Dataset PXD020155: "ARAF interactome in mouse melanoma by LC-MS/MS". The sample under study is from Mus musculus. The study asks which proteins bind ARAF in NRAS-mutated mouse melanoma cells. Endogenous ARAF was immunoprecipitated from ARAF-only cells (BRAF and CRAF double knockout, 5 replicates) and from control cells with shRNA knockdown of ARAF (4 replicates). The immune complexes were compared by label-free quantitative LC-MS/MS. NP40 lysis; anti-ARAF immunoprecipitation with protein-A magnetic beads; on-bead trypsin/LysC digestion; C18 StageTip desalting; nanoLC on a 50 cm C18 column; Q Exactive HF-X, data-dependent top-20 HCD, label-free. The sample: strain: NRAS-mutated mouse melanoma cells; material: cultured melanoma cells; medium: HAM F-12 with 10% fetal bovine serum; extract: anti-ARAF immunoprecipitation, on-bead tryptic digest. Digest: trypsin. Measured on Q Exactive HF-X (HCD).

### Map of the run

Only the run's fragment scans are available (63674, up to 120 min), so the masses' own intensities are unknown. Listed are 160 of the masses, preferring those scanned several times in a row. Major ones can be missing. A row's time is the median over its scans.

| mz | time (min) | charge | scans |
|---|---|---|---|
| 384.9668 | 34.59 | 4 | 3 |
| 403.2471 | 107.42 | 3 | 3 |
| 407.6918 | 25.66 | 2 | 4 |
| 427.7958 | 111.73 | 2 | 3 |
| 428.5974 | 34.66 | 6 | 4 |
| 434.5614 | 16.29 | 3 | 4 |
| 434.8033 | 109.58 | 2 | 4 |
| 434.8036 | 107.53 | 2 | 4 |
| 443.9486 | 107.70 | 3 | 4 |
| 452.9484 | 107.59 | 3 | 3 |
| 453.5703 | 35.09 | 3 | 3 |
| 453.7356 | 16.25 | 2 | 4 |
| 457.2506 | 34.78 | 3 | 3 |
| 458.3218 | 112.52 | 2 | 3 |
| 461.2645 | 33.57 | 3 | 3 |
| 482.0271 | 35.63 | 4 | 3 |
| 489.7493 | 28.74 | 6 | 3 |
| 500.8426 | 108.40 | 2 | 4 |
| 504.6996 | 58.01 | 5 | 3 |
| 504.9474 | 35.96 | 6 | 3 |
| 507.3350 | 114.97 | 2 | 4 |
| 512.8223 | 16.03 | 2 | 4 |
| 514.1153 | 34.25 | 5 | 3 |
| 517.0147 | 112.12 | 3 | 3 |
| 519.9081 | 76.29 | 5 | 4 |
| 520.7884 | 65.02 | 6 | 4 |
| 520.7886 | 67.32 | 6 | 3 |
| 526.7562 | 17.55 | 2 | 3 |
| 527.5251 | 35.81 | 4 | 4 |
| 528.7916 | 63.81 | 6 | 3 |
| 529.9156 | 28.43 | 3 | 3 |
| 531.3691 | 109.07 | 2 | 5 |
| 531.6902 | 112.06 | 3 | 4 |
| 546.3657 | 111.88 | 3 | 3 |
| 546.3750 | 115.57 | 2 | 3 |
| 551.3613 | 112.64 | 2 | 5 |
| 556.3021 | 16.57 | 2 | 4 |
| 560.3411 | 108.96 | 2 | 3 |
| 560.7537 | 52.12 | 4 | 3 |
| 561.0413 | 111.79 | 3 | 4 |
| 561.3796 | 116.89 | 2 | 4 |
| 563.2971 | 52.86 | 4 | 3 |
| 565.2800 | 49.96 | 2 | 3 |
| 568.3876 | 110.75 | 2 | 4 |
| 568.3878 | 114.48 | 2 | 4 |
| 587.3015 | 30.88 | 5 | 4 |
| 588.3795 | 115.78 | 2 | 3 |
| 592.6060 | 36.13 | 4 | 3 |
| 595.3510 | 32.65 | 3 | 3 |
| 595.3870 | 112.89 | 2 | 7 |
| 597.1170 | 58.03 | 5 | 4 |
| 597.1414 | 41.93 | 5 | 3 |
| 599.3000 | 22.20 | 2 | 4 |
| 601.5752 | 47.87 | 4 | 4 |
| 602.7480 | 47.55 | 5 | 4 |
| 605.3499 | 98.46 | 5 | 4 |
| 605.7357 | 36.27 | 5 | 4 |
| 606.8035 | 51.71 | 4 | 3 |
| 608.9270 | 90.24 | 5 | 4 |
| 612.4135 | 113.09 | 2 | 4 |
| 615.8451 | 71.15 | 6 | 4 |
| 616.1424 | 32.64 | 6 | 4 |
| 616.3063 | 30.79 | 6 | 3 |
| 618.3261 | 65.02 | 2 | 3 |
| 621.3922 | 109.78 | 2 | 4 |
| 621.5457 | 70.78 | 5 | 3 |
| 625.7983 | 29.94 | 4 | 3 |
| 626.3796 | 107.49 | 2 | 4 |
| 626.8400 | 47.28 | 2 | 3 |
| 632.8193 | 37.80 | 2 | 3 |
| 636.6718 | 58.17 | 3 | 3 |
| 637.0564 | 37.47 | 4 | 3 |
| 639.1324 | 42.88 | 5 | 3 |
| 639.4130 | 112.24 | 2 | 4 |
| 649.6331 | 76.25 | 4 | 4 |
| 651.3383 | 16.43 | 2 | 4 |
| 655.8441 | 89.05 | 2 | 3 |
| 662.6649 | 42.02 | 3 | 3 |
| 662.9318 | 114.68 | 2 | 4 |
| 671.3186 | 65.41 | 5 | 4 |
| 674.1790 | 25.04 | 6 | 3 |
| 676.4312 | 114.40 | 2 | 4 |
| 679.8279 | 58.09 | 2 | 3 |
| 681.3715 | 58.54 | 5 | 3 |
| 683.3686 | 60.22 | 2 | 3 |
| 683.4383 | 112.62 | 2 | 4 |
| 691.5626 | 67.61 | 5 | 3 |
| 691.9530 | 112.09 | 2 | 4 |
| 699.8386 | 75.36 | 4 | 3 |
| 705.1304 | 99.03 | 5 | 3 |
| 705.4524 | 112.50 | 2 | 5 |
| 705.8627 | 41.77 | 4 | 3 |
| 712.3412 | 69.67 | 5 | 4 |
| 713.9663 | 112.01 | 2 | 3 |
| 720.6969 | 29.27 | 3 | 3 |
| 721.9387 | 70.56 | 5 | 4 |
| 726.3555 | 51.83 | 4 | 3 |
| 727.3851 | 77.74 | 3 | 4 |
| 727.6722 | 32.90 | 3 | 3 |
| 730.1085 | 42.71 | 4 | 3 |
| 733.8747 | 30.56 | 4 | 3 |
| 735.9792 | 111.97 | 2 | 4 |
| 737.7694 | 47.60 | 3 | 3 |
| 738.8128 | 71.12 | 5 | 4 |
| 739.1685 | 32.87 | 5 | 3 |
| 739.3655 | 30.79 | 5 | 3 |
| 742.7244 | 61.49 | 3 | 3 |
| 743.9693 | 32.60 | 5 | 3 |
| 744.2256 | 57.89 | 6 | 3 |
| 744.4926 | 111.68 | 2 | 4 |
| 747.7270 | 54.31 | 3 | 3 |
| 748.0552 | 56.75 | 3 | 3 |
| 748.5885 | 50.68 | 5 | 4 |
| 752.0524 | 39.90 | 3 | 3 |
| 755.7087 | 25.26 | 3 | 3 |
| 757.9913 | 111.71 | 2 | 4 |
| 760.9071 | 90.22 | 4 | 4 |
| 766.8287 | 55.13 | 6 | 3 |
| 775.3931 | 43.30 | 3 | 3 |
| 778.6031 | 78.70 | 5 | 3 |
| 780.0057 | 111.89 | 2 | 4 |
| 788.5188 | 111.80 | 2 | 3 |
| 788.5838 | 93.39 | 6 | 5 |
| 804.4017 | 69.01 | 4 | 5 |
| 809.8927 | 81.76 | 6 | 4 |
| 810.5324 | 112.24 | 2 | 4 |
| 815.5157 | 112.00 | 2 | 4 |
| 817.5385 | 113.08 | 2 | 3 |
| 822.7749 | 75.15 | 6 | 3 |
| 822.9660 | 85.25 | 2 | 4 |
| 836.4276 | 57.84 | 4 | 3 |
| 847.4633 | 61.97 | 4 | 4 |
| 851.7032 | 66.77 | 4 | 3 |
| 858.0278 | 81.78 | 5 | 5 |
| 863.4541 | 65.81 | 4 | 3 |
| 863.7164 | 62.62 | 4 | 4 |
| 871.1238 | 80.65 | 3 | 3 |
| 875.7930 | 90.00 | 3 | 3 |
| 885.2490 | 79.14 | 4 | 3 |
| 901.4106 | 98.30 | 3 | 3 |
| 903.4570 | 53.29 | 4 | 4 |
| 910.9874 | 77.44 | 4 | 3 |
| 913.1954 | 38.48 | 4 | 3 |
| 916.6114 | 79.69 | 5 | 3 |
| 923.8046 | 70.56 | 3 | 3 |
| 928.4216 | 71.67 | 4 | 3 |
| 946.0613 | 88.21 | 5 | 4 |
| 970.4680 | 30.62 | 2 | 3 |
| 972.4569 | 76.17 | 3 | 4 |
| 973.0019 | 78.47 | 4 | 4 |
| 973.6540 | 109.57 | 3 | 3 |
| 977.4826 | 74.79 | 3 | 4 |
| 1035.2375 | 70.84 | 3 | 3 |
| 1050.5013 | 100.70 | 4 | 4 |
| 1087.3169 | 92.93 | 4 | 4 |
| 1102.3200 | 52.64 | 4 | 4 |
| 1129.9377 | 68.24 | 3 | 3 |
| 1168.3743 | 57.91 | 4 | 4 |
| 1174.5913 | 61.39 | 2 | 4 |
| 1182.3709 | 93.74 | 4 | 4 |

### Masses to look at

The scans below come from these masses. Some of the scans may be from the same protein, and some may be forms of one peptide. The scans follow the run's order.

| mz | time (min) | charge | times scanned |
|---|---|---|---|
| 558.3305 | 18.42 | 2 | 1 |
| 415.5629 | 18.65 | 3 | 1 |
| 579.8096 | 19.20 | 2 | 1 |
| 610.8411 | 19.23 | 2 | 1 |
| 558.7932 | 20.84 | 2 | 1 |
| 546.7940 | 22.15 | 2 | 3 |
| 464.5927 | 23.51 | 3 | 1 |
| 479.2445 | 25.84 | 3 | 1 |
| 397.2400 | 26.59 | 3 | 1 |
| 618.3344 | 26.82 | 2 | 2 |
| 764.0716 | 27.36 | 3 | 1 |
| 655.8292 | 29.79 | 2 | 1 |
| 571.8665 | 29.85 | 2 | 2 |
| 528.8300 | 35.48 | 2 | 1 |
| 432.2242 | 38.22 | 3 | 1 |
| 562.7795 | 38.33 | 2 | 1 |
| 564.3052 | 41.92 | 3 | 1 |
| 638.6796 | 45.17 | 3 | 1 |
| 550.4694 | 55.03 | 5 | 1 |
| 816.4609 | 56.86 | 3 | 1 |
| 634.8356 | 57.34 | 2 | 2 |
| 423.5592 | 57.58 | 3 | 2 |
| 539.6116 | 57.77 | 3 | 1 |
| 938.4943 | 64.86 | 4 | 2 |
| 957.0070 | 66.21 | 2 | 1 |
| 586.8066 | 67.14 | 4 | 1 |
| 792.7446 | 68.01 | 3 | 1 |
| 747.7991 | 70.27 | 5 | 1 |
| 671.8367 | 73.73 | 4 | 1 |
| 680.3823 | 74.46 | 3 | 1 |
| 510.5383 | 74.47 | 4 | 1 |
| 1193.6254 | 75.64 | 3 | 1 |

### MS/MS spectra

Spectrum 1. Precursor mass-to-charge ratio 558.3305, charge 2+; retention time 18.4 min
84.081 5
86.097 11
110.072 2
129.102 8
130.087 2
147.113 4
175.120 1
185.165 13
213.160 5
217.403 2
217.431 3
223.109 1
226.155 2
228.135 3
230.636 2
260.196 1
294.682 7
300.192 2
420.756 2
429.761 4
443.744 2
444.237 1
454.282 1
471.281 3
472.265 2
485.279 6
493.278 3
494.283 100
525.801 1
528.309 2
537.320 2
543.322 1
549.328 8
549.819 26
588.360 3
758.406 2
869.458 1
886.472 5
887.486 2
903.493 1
Marked peaks: {"147.113": "y1", "588.360": "y4", "294.682": "y4²⁺", "903.493": "y7", "213.160": "b2", "300.192": "b3", "420.756": "b7²⁺", "485.279": "b8²⁺", "129.102": "y1-H2O", "130.087": "y1-NH3", "886.472": "y7-NH3", "443.744": "y7-NH3²⁺", "493.278": "y8-NH3²⁺", "185.165": "a2", "549.328": "prec-H2O²⁺", "549.819": "prec-NH3²⁺", "84.081": "K-NH3 immonium", "86.097": "L/I immonium"}
Best candidate: IVSVERREK [almost certain, 98%]
Source protein: Caveolae-associated protein 2 (Cavin2, Q63918)

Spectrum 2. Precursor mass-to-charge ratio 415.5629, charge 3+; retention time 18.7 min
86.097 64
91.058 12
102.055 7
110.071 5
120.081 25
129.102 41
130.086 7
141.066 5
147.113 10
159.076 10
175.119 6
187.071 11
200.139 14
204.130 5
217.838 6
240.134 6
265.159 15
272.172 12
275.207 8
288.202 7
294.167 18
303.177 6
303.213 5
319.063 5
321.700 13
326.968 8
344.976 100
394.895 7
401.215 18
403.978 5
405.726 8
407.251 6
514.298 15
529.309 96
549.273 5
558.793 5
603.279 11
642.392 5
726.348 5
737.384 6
Marked peaks: {"147.113": "y1", "275.207": "y2", "737.384": "y6", "294.167": "b2", "407.251": "b3", "204.130": "b3²⁺", "129.102": "y1-H2O", "130.086": "y1-NH3", "86.097": "L/I immonium", "102.055": "E immonium", "110.071": "H immonium", "120.081": "F immonium"}
Best candidate: RHLTGEFEKK [almost certain, 99%]
Source protein: GTP-binding nuclear protein Ran (Ran, P62827)

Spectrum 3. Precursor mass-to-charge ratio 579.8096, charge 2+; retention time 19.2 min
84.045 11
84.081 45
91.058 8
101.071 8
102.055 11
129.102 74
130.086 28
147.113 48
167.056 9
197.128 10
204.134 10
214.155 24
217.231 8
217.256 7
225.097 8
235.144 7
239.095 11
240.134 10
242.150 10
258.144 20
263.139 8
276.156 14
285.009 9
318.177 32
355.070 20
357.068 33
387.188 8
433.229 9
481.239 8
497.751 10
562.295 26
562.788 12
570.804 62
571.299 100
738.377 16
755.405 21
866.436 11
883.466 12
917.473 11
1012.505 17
Marked peaks: {"147.113": "y1", "276.156": "y2", "917.473": "y7", "242.150": "b2", "755.405": "b6", "883.466": "b7", "1012.505": "b8", "129.102": "y1-H2O", "130.086": "y1-NH3", "258.144": "y2-H2O", "387.188": "y3-NH3", "738.377": "b6-NH3", "866.436": "b7-NH3", "433.229": "b7-H2O²⁺", "497.751": "b8-H2O²⁺", "101.071": "a1", "214.155": "a2", "570.804": "prec-H2O²⁺", "571.299": "prec-NH3²⁺", "84.045": "E-H2O immonium", "84.081": "K-NH3 immonium", "102.055": "E immonium"}
Best candidate: QLVREEQEK [almost certain, 99%]
Source protein: Serine/threonine-protein kinase WNK1 (Wnk1, P83741)

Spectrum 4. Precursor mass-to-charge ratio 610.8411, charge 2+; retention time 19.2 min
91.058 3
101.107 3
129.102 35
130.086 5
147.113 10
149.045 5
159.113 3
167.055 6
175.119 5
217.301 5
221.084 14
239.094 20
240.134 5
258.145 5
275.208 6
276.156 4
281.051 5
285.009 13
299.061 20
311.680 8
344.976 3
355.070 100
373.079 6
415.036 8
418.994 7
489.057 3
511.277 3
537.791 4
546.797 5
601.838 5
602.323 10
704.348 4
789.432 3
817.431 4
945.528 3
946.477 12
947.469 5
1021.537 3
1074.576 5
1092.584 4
Marked peaks: {"147.113": "y1", "276.156": "y2", "1021.537": "y8", "511.277": "y8²⁺", "1092.584": "y9", "546.797": "y9²⁺", "945.528": "b8", "1074.576": "b9", "537.791": "b9²⁺", "129.102": "y1-H2O", "130.086": "y1-NH3", "258.145": "y2-H2O", "101.107": "a1", "601.838": "prec-H2O²⁺", "602.323": "prec-NH3²⁺"}
Best candidate: KAFSRQNIEK [highly likely, 85%]
Source protein: Caveolae-associated protein 2 (Cavin2, Q63918)

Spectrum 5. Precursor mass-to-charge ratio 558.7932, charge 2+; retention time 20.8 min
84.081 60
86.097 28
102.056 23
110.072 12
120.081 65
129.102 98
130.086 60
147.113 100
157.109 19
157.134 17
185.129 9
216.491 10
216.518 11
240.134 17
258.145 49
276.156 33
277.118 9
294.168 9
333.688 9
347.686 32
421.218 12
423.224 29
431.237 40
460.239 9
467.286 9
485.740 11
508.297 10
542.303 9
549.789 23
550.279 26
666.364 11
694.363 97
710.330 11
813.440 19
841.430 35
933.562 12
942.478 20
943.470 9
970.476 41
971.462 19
Marked peaks: {"147.113": "y1", "276.156": "y2", "423.224": "y3", "710.330": "y6", "294.168": "b2", "508.297": "b4", "694.363": "b6", "347.686": "b6²⁺", "841.430": "b7", "421.218": "b7²⁺", "970.476": "b8", "485.740": "b8²⁺", "129.102": "y1-H2O", "130.086": "y1-NH3", "258.145": "y2-H2O", "942.478": "y8-H2O", "666.364": "a6", "813.440": "a7", "549.789": "prec-H2O²⁺", "550.279": "prec-NH3²⁺", "277.118": "int EF", "84.081": "K-NH3 immonium", "86.097": "L/I immonium", "102.056": "E immonium", "110.072": "H immonium", "120.081": "F immonium"}
Best candidate: RHLTGEFEK [almost certain, 99%]
Source protein: GTP-binding nuclear protein Ran (Ran, P62827) (or a close relative)

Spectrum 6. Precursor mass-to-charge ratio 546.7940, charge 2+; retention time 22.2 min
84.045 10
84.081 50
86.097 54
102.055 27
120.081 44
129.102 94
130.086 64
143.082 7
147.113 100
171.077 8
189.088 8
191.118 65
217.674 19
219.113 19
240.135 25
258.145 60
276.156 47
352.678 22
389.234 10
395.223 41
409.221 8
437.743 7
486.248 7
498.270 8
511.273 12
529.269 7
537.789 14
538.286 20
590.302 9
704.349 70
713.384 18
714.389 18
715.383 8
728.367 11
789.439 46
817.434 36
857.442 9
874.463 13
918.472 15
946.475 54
Relative to scan 4, this peptide measures about 128.09 Da lighter. Recurring here: that scan's y1, y2 and y8²⁺. Shifted by that mass: scan 4's b8 to 817.434 (b7 here), b9 to 946.475 (b8 here).
Marked peaks: {"147.113": "y1", "276.156": "y2", "437.743": "y7²⁺", "511.273": "y8²⁺", "219.113": "b2", "590.302": "b5", "704.349": "b6", "352.678": "b6²⁺", "817.434": "b7", "409.221": "b7²⁺", "946.475": "b8", "129.102": "y1-H2O", "130.086": "y1-NH3", "258.145": "y2-H2O", "857.442": "y7-NH3", "191.118": "a2", "789.439": "a7", "537.789": "prec-H2O²⁺", "538.286": "prec-NH3²⁺", "84.045": "E-H2O immonium", "84.081": "K-NH3 immonium", "86.097": "L/I immonium", "102.055": "E immonium", "120.081": "F immonium"}
Best candidate: AFSRQNIEK [almost certain, 99%]
Source protein: Caveolae-associated protein 2 (Cavin2, Q63918)

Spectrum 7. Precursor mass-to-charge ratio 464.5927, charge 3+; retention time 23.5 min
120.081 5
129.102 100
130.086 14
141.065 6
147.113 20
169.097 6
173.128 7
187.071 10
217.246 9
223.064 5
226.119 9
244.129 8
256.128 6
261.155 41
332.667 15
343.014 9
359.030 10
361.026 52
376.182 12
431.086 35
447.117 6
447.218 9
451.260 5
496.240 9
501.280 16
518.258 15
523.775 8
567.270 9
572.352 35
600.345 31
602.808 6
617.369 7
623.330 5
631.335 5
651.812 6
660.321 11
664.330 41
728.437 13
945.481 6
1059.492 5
Marked peaks: {"147.113": "y1", "496.240": "y4", "567.270": "y5", "664.330": "y6", "332.667": "y6²⁺", "501.280": "b5", "600.345": "b6", "728.437": "b7", "623.330": "b12²⁺", "129.102": "y1-H2O", "130.086": "y1-NH3", "244.129": "y2-H2O", "120.081": "b2-NH3²⁺", "572.352": "a6", "256.128": "int PAS"}
Best candidate: RVTSGVKPASFDK [almost certain, 99%]
Source protein: Serine/threonine-protein kinase WNK1 (Wnk1, P83741)

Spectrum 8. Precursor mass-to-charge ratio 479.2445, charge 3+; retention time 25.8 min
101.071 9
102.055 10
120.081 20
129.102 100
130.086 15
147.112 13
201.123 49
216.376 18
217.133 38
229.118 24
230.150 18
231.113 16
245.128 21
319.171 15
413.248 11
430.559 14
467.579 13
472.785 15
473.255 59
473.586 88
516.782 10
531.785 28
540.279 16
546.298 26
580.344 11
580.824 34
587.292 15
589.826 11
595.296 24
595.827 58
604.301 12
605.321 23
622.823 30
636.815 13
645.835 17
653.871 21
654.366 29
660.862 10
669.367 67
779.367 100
Marked peaks: {"319.171": "y3", "779.367": "y7", "540.279": "y10²⁺", "604.301": "y11²⁺", "229.118": "b2", "595.296": "y11-H2O²⁺", "201.123": "a2", "101.071": "Q immonium", "102.055": "E immonium", "120.081": "F immonium"}
Best candidate: VEQATKPSFESGR [highly likely, 90%]
Source protein: RNA binding motif protein, X-linked-like-1 (Rbmxl1, Q91VM5) (or a close relative)

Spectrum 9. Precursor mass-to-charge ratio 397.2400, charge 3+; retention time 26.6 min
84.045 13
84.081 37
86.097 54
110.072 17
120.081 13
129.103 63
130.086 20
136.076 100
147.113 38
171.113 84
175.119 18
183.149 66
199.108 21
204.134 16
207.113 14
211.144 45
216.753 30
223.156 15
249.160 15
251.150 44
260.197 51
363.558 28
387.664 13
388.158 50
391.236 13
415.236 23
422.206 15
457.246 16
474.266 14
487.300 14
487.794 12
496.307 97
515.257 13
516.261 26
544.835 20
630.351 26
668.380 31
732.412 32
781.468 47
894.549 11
Marked peaks: {"147.113": "y1", "260.197": "y2", "668.380": "y5", "781.468": "y6", "391.236": "y6²⁺", "894.549": "y7", "496.307": "y8²⁺", "544.835": "y9²⁺", "363.558": "y9³⁺", "199.108": "b2", "129.103": "y1-H2O", "130.086": "y1-NH3", "487.300": "y8-H2O²⁺", "487.794": "y8-NH3²⁺", "457.246": "b8-NH3²⁺", "171.113": "a2", "183.149": "int PI-CO", "211.144": "int PI", "223.156": "int IH-CO", "251.150": "int IH", "732.412": "int PIIHRD", "84.081": "K-NH3 immonium", "86.097": "L/I immonium", "110.072": "H immonium"}
Best candidate: TPPIIHRDLK [almost certain, 99%]
Source protein: Serine/threonine-protein kinase WNK1 (Wnk1, P83741) (or a close relative)

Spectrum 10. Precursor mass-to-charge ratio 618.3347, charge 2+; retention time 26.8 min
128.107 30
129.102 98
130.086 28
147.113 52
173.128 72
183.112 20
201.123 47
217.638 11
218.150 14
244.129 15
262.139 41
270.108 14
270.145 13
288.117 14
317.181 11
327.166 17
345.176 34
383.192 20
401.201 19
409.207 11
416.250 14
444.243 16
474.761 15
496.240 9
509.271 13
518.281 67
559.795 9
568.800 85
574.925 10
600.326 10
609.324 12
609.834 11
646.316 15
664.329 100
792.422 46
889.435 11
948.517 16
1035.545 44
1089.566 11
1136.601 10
Compared with scan 7, this peptide measures about 156.10 Da lighter. Shared peaks include scan 7's y1, y4 and y6. Moved by the same mass: that scan's b5 to 345.176 (b4 here), b6 to 444.243 (b5 here).
Marked peaks: {"147.113": "y1", "262.139": "y2", "409.207": "y3", "496.240": "y4", "664.329": "y6", "792.422": "y7", "948.517": "y9", "474.761": "y9²⁺", "1035.545": "y10", "518.281": "y10²⁺", "1136.601": "y11", "568.800": "y11²⁺", "201.123": "b2", "345.176": "b4", "444.243": "b5", "129.102": "y1-H2O", "130.086": "y1-NH3", "244.129": "y2-H2O", "646.316": "y6-H2O", "509.271": "y10-H2O²⁺", "559.795": "y11-H2O²⁺", "183.112": "b2-H2O", "270.145": "b3-H2O", "327.166": "b4-H2O", "173.128": "a2", "317.181": "a4", "416.250": "a5", "609.324": "prec-H2O²⁺"}
Best candidate: VTSGVKPASFDK [almost certain, 99%]
Source protein: Serine/threonine-protein kinase WNK1 (Wnk1, P83741)

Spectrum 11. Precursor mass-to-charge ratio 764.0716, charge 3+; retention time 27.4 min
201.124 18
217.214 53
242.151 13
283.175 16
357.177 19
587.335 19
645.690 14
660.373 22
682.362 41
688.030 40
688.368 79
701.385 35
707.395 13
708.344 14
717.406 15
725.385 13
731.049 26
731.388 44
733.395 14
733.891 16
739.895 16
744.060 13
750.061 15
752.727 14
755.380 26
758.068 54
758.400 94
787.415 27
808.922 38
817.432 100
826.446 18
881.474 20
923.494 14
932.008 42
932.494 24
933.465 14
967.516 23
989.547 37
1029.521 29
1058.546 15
Marked peaks: {"660.373": "y6", "717.406": "y7", "587.335": "y11²⁺", "725.385": "y13²⁺", "817.432": "y15²⁺", "881.474": "y16²⁺", "932.008": "y17²⁺", "967.516": "y18²⁺", "731.049": "y20³⁺", "357.177": "b3", "787.415": "b14²⁺", "1058.546": "b20²⁺", "808.922": "y15-NH3²⁺", "923.494": "y17-NH3²⁺", "201.124": "a2", "758.068": "prec-H2O³⁺", "758.400": "prec-NH3³⁺", "731.388": "y20³⁺ M+1"}
Best candidate: VEQATKPSFESGRRGPPPPPR [highly likely, 90%]
Source protein: RNA binding motif protein, X-linked-like-1 (Rbmxl1, Q91VM5)

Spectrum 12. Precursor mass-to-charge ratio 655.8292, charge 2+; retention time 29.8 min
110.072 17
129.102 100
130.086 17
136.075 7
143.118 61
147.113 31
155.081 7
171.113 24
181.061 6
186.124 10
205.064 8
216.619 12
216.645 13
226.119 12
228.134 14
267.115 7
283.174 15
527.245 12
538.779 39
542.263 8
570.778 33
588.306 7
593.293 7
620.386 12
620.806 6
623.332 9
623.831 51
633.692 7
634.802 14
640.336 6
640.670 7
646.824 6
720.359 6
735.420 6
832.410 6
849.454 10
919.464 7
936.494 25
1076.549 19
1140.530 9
Marked peaks: {"147.113": "y1", "620.386": "y5", "735.420": "y6", "849.454": "y7", "936.494": "y8", "542.263": "y9²⁺", "1140.530": "y10", "570.778": "y10²⁺", "171.113": "b2", "228.134": "b3", "129.102": "y1-H2O", "130.086": "y1-NH3", "919.464": "y8-NH3", "1076.549": "y10-CH4SO", "538.779": "y10-CH4SO²⁺", "143.118": "a2", "623.831": "prec-CH4SO²⁺", "646.824": "prec-H2O²⁺"}
Best candidate: AVGM(ox)SNDGRFLK [almost certain, 99%]
Source protein: Serine/threonine-protein kinase WNK1 (Wnk1, P83741)

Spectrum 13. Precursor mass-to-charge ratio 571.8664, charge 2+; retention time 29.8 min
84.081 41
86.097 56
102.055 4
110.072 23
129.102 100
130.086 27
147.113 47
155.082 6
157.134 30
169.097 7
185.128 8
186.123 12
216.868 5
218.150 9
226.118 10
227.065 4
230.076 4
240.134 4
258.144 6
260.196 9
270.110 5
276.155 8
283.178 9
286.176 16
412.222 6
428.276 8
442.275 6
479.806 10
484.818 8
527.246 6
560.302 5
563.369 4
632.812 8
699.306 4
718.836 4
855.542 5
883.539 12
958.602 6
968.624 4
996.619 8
Marked peaks: {"147.113": "y1", "260.196": "y2", "958.602": "y8", "479.806": "y8²⁺", "185.128": "b2", "883.539": "b8", "442.275": "b8²⁺", "996.619": "b9", "129.102": "y1-H2O", "130.086": "y1-NH3", "157.134": "a2", "855.542": "a8", "968.624": "a9", "84.081": "K-NH3 immonium", "86.097": "L/I immonium"}
Best candidate: AIKDRVSLIK [highly likely, 90%]
Source protein: Serine/threonine-protein kinase WNK1 (Wnk1, P83741)

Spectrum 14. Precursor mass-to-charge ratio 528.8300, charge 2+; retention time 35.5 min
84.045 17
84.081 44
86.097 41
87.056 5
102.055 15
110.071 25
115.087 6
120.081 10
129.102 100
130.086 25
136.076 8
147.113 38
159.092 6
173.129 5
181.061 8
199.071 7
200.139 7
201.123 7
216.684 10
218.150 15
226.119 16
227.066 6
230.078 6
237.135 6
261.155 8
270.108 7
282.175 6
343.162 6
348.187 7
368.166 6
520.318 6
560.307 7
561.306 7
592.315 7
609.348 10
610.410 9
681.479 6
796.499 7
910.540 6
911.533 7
Marked peaks: {"147.113": "y1", "261.155": "y2", "348.187": "y3", "561.306": "y5", "610.410": "b5", "796.499": "b7", "910.540": "b8", "129.102": "y1-H2O", "130.086": "y1-NH3", "520.318": "prec-NH3²⁺", "84.081": "K-NH3 immonium", "86.097": "L/I immonium", "87.056": "N immonium"}
Best candidate: LRILNVSNK [almost certain, 99%]
Source protein: Serine/threonine-protein kinase WNK1 (Wnk1, P83741)

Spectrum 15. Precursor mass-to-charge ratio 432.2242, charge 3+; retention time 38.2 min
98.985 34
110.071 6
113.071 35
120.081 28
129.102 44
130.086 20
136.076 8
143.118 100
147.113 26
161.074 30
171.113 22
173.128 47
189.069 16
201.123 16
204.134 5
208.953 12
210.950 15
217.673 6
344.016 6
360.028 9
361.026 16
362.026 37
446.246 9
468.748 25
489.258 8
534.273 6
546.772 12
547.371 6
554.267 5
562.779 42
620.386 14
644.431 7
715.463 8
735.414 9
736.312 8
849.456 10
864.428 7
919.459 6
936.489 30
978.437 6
Relative to scan 12, this peptide measures about 15.99 Da lighter. Shared peaks include scan 12's b2, y1, y5, y6, y7 and y8. Moved by the same mass, divided by the ion's charge: that scan's y9²⁺ to 534.273, y10²⁺ to 562.779.
Marked peaks: {"147.113": "y1", "204.134": "y3²⁺", "620.386": "y5", "735.414": "y6", "849.456": "y7", "936.489": "y8", "468.748": "y8²⁺", "534.273": "y9²⁺", "562.779": "y10²⁺", "171.113": "b2", "129.102": "y1-H2O", "130.086": "y1-NH3", "919.459": "y8-NH3", "554.267": "y10-NH3²⁺", "143.118": "a2", "161.074": "int GM-CO", "189.069": "int GM", "120.081": "F immonium"}
Best candidate: AVGMSNDGRFLK [almost certain, 99%]
Source protein: Serine/threonine-protein kinase WNK1 (Wnk1, P83741)

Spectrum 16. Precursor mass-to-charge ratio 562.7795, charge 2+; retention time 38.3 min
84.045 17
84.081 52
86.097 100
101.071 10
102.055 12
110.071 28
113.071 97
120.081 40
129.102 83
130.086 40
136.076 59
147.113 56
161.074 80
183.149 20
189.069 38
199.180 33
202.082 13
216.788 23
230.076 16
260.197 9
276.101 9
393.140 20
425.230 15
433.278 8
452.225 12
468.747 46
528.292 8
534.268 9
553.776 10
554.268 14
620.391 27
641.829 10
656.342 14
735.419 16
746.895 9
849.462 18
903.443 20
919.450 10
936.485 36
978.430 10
Relative to scan 15, this peptide measures about 170.11 Da lighter. The peaks in common include that scan's y1, y5, y6, y7, y8, y8²⁺ and y9²⁺.
Marked peaks: {"147.113": "y1", "260.197": "y2", "620.391": "y5", "735.419": "y6", "849.462": "y7", "425.230": "y7²⁺", "936.485": "y8", "468.747": "y8²⁺", "534.268": "y9²⁺", "189.069": "b2", "276.101": "b3", "978.430": "b9", "129.102": "y1-H2O", "130.086": "y1-NH3", "919.450": "y8-NH3", "161.074": "a2", "553.776": "prec-H2O²⁺", "554.268": "prec-NH3²⁺", "202.082": "int SN", "230.076": "int ND", "84.081": "K-NH3 immonium", "86.097": "L/I immonium", "120.081": "F immonium"}
Best candidate: GMSNDGRFLK [almost certain, 99%]
Source protein: Serine/threonine-protein kinase WNK1 (Wnk1, P83741)

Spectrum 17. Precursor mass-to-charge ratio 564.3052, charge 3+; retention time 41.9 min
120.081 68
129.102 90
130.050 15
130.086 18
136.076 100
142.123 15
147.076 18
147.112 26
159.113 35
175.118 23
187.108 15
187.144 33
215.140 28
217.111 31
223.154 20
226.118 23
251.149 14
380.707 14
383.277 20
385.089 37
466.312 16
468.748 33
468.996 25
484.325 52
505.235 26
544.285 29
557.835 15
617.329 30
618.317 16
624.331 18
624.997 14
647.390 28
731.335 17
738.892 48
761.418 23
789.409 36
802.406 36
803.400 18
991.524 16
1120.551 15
Marked peaks: {"147.112": "y1", "991.524": "y8", "617.329": "y10²⁺", "738.892": "y13²⁺", "789.409": "y14²⁺", "215.140": "b2", "129.102": "y1-H2O", "130.086": "y1-NH3", "187.108": "y2-NH3", "187.144": "a2"}
Best candidate: LTGSVLEDTWKEKGK [highly likely, 90%]
Source protein: Polyadenylate-binding protein-interacting protein 1 (Paip1, F6Y616)

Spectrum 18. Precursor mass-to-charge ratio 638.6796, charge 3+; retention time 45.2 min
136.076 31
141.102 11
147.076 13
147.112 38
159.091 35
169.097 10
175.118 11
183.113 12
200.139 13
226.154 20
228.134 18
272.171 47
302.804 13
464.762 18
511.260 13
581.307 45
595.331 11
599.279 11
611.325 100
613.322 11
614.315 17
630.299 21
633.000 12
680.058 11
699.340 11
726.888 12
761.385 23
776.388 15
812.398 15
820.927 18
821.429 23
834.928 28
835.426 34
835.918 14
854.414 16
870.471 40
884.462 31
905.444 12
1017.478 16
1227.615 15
Marked peaks: no assignments
Best candidate: unassigned

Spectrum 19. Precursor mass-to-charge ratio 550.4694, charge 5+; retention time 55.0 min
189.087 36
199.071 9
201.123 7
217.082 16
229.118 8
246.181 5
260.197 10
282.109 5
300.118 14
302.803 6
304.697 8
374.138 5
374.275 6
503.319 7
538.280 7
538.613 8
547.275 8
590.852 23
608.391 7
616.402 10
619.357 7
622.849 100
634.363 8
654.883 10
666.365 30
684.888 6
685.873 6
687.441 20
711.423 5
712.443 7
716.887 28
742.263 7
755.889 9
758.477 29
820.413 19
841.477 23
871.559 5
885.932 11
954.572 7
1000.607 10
Marked peaks: no assignments
Best candidate: no peptide assigned
A peptide near this m/z would explain some peaks: DTTSPM(ox)ELAALEKVK, charge 3, m/z 550.29; its peaks: b2 217.082, y2 246.181, y3 374.275, y4 503.319, y5 616.402, y6 687.441, y7 758.477, y8 871.559, y9 1000.607

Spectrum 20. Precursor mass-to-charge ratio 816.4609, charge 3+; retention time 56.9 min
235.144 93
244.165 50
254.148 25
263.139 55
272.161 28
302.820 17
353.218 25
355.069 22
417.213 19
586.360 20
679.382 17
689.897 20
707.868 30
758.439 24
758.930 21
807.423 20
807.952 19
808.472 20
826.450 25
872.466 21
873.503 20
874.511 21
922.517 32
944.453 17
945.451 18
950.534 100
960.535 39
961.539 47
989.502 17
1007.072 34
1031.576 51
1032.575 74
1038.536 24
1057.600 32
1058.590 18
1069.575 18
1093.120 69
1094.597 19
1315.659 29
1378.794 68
Marked peaks: {"922.517": "y8", "758.439": "y13²⁺", "807.952": "y14²⁺", "950.534": "y17²⁺", "1007.072": "y18²⁺", "1057.600": "y19²⁺", "1093.120": "y20²⁺", "263.139": "b2", "1069.575": "b10", "1378.794": "b13", "689.897": "b13²⁺", "1094.597": "b20²⁺", "417.213": "b4-H2O", "235.144": "a2"}
Best candidate: YVATLGVEVHPLVFHTNRGPIK [highly likely, 90%]
Source protein: GTP-binding nuclear protein Ran (Ran, P62827)
Apparently also in the isolation window: GLTVVTRSPDSSNVASSTVGTALPK, charge 3, m/z 815.44; its peaks: y2 244.165, b3 272.161, y6 586.360, y9 873.503, y10 960.535, y11 1031.576

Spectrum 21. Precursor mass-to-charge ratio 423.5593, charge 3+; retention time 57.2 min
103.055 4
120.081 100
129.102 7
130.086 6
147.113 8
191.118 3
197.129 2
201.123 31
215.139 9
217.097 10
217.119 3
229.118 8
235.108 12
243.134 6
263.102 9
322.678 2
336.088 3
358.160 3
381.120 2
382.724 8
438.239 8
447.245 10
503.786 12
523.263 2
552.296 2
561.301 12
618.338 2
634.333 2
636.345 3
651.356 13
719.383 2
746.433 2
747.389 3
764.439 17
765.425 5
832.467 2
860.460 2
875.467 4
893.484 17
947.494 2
Marked peaks: {"147.113": "y1", "438.239": "y4", "651.356": "y6", "764.439": "y7", "382.724": "y7²⁺", "893.484": "y8", "447.245": "y8²⁺", "503.786": "y9²⁺", "561.301": "y10²⁺", "263.102": "b2", "129.102": "y1-H2O", "130.086": "y1-NH3", "634.333": "y6-NH3", "746.433": "y7-H2O", "875.467": "y8-H2O", "552.296": "y10-H2O²⁺", "235.108": "a2", "201.123": "int DI-CO", "215.139": "int IE-CO", "229.118": "int DI", "243.134": "int IE", "358.160": "int DIE", "120.081": "F immonium"}
Best candidate: FDIEIGRGSFK [about even, 50%]; or FDIELGRGSFK [about even, 50%]
Source protein: Serine/threonine-protein kinase WNK1 (Wnk1, P83741) (or a close relative)

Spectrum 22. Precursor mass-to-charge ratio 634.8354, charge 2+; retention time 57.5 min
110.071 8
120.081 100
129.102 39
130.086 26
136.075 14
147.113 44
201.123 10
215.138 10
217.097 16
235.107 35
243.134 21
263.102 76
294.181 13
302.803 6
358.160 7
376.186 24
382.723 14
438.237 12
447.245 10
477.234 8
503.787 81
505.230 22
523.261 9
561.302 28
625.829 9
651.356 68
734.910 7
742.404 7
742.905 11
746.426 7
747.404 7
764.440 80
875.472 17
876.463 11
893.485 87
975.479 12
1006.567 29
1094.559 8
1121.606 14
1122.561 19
Marked peaks: {"147.113": "y1", "294.181": "y2", "438.237": "y4", "651.356": "y6", "764.440": "y7", "382.723": "y7²⁺", "893.485": "y8", "447.245": "y8²⁺", "1006.567": "y9", "503.787": "y9²⁺", "561.302": "y10²⁺", "263.102": "b2", "376.186": "b3", "505.230": "b4", "1122.561": "b10", "129.102": "y1-H2O", "130.086": "y1-NH3", "746.426": "y7-H2O", "875.472": "y8-H2O", "876.463": "y8-NH3", "235.107": "a2", "477.234": "a4", "1094.559": "a10", "625.829": "prec-H2O²⁺", "215.138": "int IE-CO", "243.134": "int IE", "358.160": "int DIE", "120.081": "F immonium"}
Best candidate: FDIEIGRGSFK [about even, 50%]; or FDIELGRGSFK [about even, 50%]
Source protein: Serine/threonine-protein kinase WNK1 (Wnk1, P83741) (or a close relative)

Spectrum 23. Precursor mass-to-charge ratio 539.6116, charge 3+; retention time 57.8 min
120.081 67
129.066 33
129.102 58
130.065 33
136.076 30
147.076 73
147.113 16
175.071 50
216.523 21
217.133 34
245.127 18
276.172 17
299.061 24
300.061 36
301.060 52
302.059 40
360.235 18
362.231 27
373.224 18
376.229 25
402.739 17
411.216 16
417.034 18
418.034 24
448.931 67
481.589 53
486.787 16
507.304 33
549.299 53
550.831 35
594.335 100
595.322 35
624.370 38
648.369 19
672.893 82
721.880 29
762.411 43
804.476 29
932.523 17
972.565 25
Marked peaks: {"147.113": "y1", "360.235": "y3", "507.304": "y4", "594.335": "y5", "804.476": "y7", "402.739": "y7²⁺", "721.880": "y12²⁺", "481.589": "y12³⁺", "175.071": "b2", "129.102": "y1-H2O", "972.565": "y9-H3PO4", "486.787": "y9-H3PO4²⁺", "550.831": "y10-H3PO4²⁺", "624.370": "y11-H3PO4²⁺", "672.893": "y12-H3PO4²⁺", "147.076": "a2", "217.133": "int PF-CO", "245.127": "int PF", "276.172": "int FK", "373.224": "int PFK", "120.081": "F immonium"}
Best candidate: SSPFKVS(ph)PLSFGRK [highly likely, 95%]
Source protein: Caveolae-associated protein 2 (Cavin2, Q63918)

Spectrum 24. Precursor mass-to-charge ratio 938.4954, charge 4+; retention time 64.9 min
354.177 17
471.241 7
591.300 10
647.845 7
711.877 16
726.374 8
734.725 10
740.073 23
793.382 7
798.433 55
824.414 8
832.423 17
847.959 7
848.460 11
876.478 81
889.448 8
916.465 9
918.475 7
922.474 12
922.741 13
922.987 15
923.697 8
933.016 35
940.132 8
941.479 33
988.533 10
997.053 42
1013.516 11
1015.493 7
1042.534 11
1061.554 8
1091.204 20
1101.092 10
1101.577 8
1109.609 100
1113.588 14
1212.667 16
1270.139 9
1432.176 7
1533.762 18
Marked peaks: {"798.433": "y15²⁺", "847.959": "y16²⁺", "876.478": "y17²⁺", "933.016": "y18²⁺", "997.053": "y19²⁺", "1109.609": "y21²⁺", "740.073": "y21³⁺", "1270.139": "y24²⁺", "832.423": "b7", "1113.588": "b10", "1212.667": "b11", "1533.762": "b14", "988.533": "y19-NH3²⁺", "1101.092": "y21-NH3²⁺", "354.177": "int PQQ", "848.460": "y16²⁺ M+1"}
Best candidate: LEGEFKQPIAVSSM(ox)PQQIGVPTSSLTQVVHSAGRR [highly likely, 90%]
Source protein: Serine/threonine-protein kinase WNK1 (Wnk1, P83741)

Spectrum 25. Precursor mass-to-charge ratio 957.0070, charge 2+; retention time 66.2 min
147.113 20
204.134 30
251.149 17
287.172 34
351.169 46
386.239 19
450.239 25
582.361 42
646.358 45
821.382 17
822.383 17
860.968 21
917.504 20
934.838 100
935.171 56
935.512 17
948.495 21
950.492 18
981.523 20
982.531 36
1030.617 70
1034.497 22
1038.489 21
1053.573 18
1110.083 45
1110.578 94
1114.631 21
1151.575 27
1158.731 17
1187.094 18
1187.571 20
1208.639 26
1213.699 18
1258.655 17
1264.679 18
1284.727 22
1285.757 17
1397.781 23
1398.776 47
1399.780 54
Marked peaks: {"147.113": "y1", "1030.617": "y8", "1158.731": "y9", "948.495": "prec-NH3²⁺"}
Best candidate: SNYNFEKPFLWLARK [about even, 60%]
Source protein: GTP-binding nuclear protein Ran (Ran, P62827), if the peptide is right

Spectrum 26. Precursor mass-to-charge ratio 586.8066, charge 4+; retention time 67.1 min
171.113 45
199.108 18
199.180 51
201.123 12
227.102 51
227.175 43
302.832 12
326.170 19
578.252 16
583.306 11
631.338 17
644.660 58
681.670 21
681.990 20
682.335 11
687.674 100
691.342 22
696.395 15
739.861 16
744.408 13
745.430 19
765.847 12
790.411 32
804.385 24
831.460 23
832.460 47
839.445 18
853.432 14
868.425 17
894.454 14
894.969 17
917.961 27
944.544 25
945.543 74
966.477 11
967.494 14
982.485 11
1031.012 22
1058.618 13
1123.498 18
Marked peaks: {"1123.498": "y7", "739.861": "y10²⁺", "804.385": "y11²⁺", "868.425": "y12²⁺", "917.961": "y13²⁺", "982.485": "y14²⁺", "1031.012": "y15²⁺", "687.674": "y15³⁺", "171.113": "b2", "326.170": "int PEV", "583.306": "int PEVKE", "696.395": "int PEVKEI"}
Best candidate: VAIPEVKEIIEGC(gsh)IRQNK [less likely, 35%]
Source protein: Serine/threonine-protein kinase WNK1 (Wnk1, P83741), if the peptide is right

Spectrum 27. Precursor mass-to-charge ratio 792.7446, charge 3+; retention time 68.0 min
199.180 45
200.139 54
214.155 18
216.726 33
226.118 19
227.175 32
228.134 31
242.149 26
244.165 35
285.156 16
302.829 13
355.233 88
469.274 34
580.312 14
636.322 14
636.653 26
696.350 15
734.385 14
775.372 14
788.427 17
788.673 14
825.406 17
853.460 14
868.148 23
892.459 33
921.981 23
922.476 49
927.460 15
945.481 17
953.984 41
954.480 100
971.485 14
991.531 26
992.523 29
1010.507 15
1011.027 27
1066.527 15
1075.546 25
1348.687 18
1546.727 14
Marked peaks: {"1066.527": "y10", "228.134": "b3", "285.156": "b4", "954.480": "b10", "200.139": "a3"}
Best candidate: GLGGPDAISWISRGFEDSSALLK [less likely, 30%]
Source protein: Deoxyhypusine hydroxylase (Dohh, Q99LN9), if the peptide is right
Apparently also in the isolation window: LLQLPNM(ox)TVENIVSAHQPQPK, charge 3, m/z 791.76; its peaks: b2 227.175, y2 244.165, b3 355.233, y4 469.274, y8 892.459, y9 991.531

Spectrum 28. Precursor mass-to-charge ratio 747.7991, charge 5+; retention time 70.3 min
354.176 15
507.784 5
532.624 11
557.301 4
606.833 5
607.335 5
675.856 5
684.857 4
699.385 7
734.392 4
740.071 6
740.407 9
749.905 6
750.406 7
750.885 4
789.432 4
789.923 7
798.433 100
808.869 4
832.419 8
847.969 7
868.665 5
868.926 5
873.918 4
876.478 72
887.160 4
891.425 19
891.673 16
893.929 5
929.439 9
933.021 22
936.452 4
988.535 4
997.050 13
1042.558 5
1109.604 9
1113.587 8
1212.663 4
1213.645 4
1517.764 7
Against scan 24, this peptide measures about 15.99 Da lighter. The peaks in common include that scan's b11, y15²⁺, y16²⁺, y17²⁺, y18²⁺, y19²⁺, y21²⁺ and y21³⁺. Shifted by that mass: scan 24's b14 to 1517.764.
Marked peaks: {"699.385": "y13²⁺", "749.905": "y14²⁺", "798.433": "y15²⁺", "532.624": "y15³⁺", "847.969": "y16²⁺", "876.478": "y17²⁺", "933.021": "y18²⁺", "997.050": "y19²⁺", "1109.604": "y21²⁺", "740.071": "y21³⁺", "832.419": "b7", "1042.558": "b9", "1113.587": "b10", "557.301": "b10²⁺", "1212.663": "b11", "606.833": "b11²⁺", "1517.764": "b14", "789.432": "y15-H2O²⁺", "789.923": "y15-NH3²⁺", "988.535": "y19-NH3²⁺", "684.857": "b13-H2O²⁺", "354.176": "int PQQ", "607.335": "b11²⁺ M+1", "740.407": "y21³⁺ M+1", "750.406": "y14²⁺ M+1"}
Best candidate: LEGEFKQPIAVSSMPQQIGVPTSSLTQVVHSAGRR [highly likely, 90%]
Source protein: Serine/threonine-protein kinase WNK1 (Wnk1, P83741)

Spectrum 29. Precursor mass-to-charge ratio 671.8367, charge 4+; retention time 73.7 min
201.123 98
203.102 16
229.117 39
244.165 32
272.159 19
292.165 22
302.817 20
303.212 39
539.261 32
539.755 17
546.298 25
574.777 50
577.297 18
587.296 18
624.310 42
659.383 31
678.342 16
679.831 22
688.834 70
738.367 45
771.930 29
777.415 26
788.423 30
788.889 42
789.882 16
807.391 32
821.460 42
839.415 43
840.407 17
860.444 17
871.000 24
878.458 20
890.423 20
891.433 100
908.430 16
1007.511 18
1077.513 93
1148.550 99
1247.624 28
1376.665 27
Marked peaks: {"303.212": "y2", "546.298": "y4", "659.383": "y5", "788.423": "y6", "891.433": "y7", "1077.513": "y8", "539.261": "y8²⁺", "1148.550": "y9", "574.777": "y9²⁺", "1247.624": "y10", "624.310": "y10²⁺", "1376.665": "y11", "688.834": "y11²⁺", "738.367": "y12²⁺", "788.889": "y13²⁺", "839.415": "y14²⁺", "201.123": "b2", "777.415": "b7", "878.458": "b8", "1007.511": "b9", "679.831": "y11-H2O²⁺", "860.444": "b8-H2O", "203.102": "int TT", "229.117": "int LD", "292.165": "int YK"}
Best candidate: TVYKGLDTETTVEVAWCELQDRK [almost certain, 99%]
Source protein: Serine/threonine-protein kinase WNK1 (Wnk1, P83741)

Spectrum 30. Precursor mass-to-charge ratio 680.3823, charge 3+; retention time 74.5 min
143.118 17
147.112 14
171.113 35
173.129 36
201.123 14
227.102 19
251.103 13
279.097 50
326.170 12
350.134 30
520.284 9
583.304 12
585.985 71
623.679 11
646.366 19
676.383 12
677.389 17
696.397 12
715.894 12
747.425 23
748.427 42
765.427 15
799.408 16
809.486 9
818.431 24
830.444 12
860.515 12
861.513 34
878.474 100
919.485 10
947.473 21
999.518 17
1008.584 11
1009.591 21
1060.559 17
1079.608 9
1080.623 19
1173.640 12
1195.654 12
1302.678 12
Marked peaks: {"147.112": "y1", "818.431": "y7", "947.473": "y8", "1060.559": "y9", "1173.640": "y10", "1302.678": "y11", "715.894": "y12²⁺", "765.427": "y13²⁺", "878.474": "y15²⁺", "585.985": "y15³⁺", "623.679": "y16³⁺", "171.113": "b2", "143.118": "a2", "326.170": "int PEV", "583.304": "int PEVKE", "696.397": "int PEVKEI"}
Best candidate: VAIPEVKEIIEGCIRQNK [almost certain, 99%]
Source protein: Serine/threonine-protein kinase WNK1 (Wnk1, P83741)

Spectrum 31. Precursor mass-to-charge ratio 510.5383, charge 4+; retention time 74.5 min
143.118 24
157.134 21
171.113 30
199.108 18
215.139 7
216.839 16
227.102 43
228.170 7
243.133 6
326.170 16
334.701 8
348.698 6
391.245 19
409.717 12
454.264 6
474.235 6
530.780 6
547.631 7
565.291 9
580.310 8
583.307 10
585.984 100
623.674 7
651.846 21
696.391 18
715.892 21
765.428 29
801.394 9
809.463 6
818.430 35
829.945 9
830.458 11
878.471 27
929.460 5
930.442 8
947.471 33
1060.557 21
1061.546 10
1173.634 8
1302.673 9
The same neutral mass as scan 30, in a different charge state and at about the same time. The peaks in common include that scan's y9, y10, y11, y12²⁺, y13²⁺, y15²⁺, y15³⁺ and y16³⁺.
Marked peaks: {"818.430": "y7", "409.717": "y7²⁺", "947.471": "y8", "474.235": "y8²⁺", "1060.557": "y9", "530.780": "y9²⁺", "1173.634": "y10", "1302.673": "y11", "651.846": "y11²⁺", "715.892": "y12²⁺", "765.428": "y13²⁺", "829.945": "y14²⁺", "878.471": "y15²⁺", "585.984": "y15³⁺", "623.674": "y16³⁺", "171.113": "b2", "801.394": "y7-NH3", "929.460": "y8-H2O", "930.442": "y8-NH3", "143.118": "a2", "199.108": "int PE-CO", "215.139": "int EI-CO", "227.102": "int PE", "228.170": "int VK", "243.133": "int EI", "326.170": "int PEV", "454.264": "int PEVK", "583.307": "int PEVKE", "696.391": "int PEVKEI"}
Best candidate: VAIPEVKEIIEGCIRQNK [almost certain, 99%]
Source protein: Serine/threonine-protein kinase WNK1 (Wnk1, P83741)

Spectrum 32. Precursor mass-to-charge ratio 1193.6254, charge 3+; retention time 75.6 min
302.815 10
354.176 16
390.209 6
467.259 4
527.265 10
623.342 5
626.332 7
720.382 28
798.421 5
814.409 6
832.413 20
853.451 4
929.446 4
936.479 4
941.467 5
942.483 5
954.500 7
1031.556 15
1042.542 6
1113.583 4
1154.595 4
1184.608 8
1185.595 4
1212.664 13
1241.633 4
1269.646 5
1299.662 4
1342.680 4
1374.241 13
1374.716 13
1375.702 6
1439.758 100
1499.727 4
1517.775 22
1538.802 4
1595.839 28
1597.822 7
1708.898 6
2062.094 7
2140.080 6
Relative to scan 28, this peptide measures about 156.10 Da lighter. Recurring here: that scan's b7, b9, b10, b11 and b14. Shifted by that mass, divided by the ion's charge: scan 28's y15²⁺ to 720.382 (y14²⁺ here), y17²⁺ to 798.421 (y16²⁺ here), y21²⁺ to 1031.556 (y20²⁺ here).
Marked peaks: {"390.209": "y4", "527.265": "y5", "626.332": "y6", "853.451": "y8", "954.500": "y9", "1241.633": "y12", "1342.680": "y13", "1439.758": "y14", "720.382": "y14²⁺", "1538.802": "y15", "1595.839": "y16", "798.421": "y16²⁺", "1708.898": "y17", "2062.094": "y20", "1031.556": "y20²⁺", "1374.241": "y27²⁺", "832.413": "b7", "1042.542": "b9", "1113.583": "b10", "1212.664": "b11", "1299.662": "b12", "1517.775": "b14", "2140.080": "b20", "936.479": "y9-H2O", "814.409": "b7-H2O", "1499.727": "b14-H2O", "1597.822": "b15-NH3", "354.176": "int PQQ", "467.259": "int PQQI"}
Best candidate: LEGEFKQPIAVSSMPQQIGVPTSSLTQVVHSAGR [highly likely, 90%]
Source protein: Serine/threonine-protein kinase WNK1 (Wnk1, P83741)

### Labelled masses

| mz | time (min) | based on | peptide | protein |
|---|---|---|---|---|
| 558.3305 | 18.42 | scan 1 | IVSVERREK | Cavin2 |
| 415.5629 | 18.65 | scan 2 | RHLTGEFEKK | Ran |
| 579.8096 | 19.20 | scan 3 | QLVREEQEK | Wnk1 |
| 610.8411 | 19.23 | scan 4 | KAFSRQNIEK | Cavin2 |
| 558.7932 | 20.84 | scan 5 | RHLTGEFEK | Ran (or a close relative) |
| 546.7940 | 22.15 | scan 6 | AFSRQNIEK | Cavin2 |
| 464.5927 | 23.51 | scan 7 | RVTSGVKPASFDK | Wnk1 |
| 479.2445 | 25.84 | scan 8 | VEQATKPSFESGR | Rbmxl1 (or a close relative) |
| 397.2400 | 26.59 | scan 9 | TPPIIHRDLK | Wnk1 (or a close relative) |
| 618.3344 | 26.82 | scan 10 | VTSGVKPASFDK | Wnk1 |
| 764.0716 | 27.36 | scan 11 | VEQATKPSFESGRRGPPPPPR | Rbmxl1 |
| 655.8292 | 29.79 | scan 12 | AVGM(ox)SNDGRFLK | Wnk1 |
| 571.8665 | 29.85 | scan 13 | AIKDRVSLIK | Wnk1 |
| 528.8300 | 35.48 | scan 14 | LRILNVSNK | Wnk1 |
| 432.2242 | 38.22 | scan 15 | AVGMSNDGRFLK | Wnk1 |
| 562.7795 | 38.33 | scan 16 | GMSNDGRFLK | Wnk1 |
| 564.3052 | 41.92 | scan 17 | LTGSVLEDTWKEKGK | Paip1 |
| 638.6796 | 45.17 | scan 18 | unlabelled | - |
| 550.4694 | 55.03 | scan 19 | unlabelled | - |
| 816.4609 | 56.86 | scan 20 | YVATLGVEVHPLVFHTNRGPIK | Ran |
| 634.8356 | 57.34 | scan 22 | FDIEIGRGSFK (I or L uncertain) | Wnk1 (or a close relative) |
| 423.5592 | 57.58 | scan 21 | FDIEIGRGSFK (I or L uncertain) | Wnk1 (or a close relative) |
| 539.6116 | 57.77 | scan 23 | SSPFKVS(ph)PLSFGRK | Cavin2 |
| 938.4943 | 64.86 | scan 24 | LEGEFKQPIAVSSM(ox)PQQIGVPTSSLTQVVHSAGRR | Wnk1 |
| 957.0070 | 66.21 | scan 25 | SNYNFEKPFLWLARK (uncertain) | Ran, if the peptide is right |
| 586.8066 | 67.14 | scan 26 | VAIPEVKEIIEGC(gsh)IRQNK (only a guess) | Wnk1, if the peptide is right |
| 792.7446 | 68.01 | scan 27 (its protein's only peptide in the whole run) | GLGGPDAISWISRGFEDSSALLK (only a guess) | Dohh, if the peptide is right (rests on one peptide) |
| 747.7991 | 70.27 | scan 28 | LEGEFKQPIAVSSMPQQIGVPTSSLTQVVHSAGRR | Wnk1 |
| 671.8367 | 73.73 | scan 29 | TVYKGLDTETTVEVAWCELQDRK | Wnk1 |
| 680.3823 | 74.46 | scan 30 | VAIPEVKEIIEGCIRQNK | Wnk1 |
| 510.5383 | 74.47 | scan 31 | VAIPEVKEIIEGCIRQNK | Wnk1 |
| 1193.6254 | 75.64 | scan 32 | LEGEFKQPIAVSSMPQQIGVPTSSLTQVVHSAGR | Wnk1 |

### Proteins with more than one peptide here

- Scans 1, 4, 6 and 23: 4 peptides of Caveolae-associated protein 2 (Cavin2, Q63918). These scans cover residues 244-253, 262-270 and 287-300 of its 418 residues.
- Scans 2, 5 and 20: 3 peptides of GTP-binding nuclear protein Ran (Ran, P62827). These scans cover residues 29-60 of its 216 residues. 1 of the peptides could also come from a close relative. Scan 25 may belong here too.
- Scans 3, 7, 9, 10, 12, 13, 14, 15, 16, 21, 22, 24, 28, 29, 30, 31 and 32: 13 peptides of Serine/threonine-protein kinase WNK1 (Wnk1, P83741). These scans cover residues 211-256, 342-351, 434-464, 557-566, 573-581, 1115-1123 and 1218-1252 of its 2377 residues. 2 of the peptides could also come from a close relative. Scan 26 may belong here too.
- Scans 8 and 11: 2 peptides of RNA binding motif protein, X-linked-like-1 (Rbmxl1, Q91VM5). These scans cover residues 81-101 of its 388 residues. 1 of the peptides could also come from a close relative.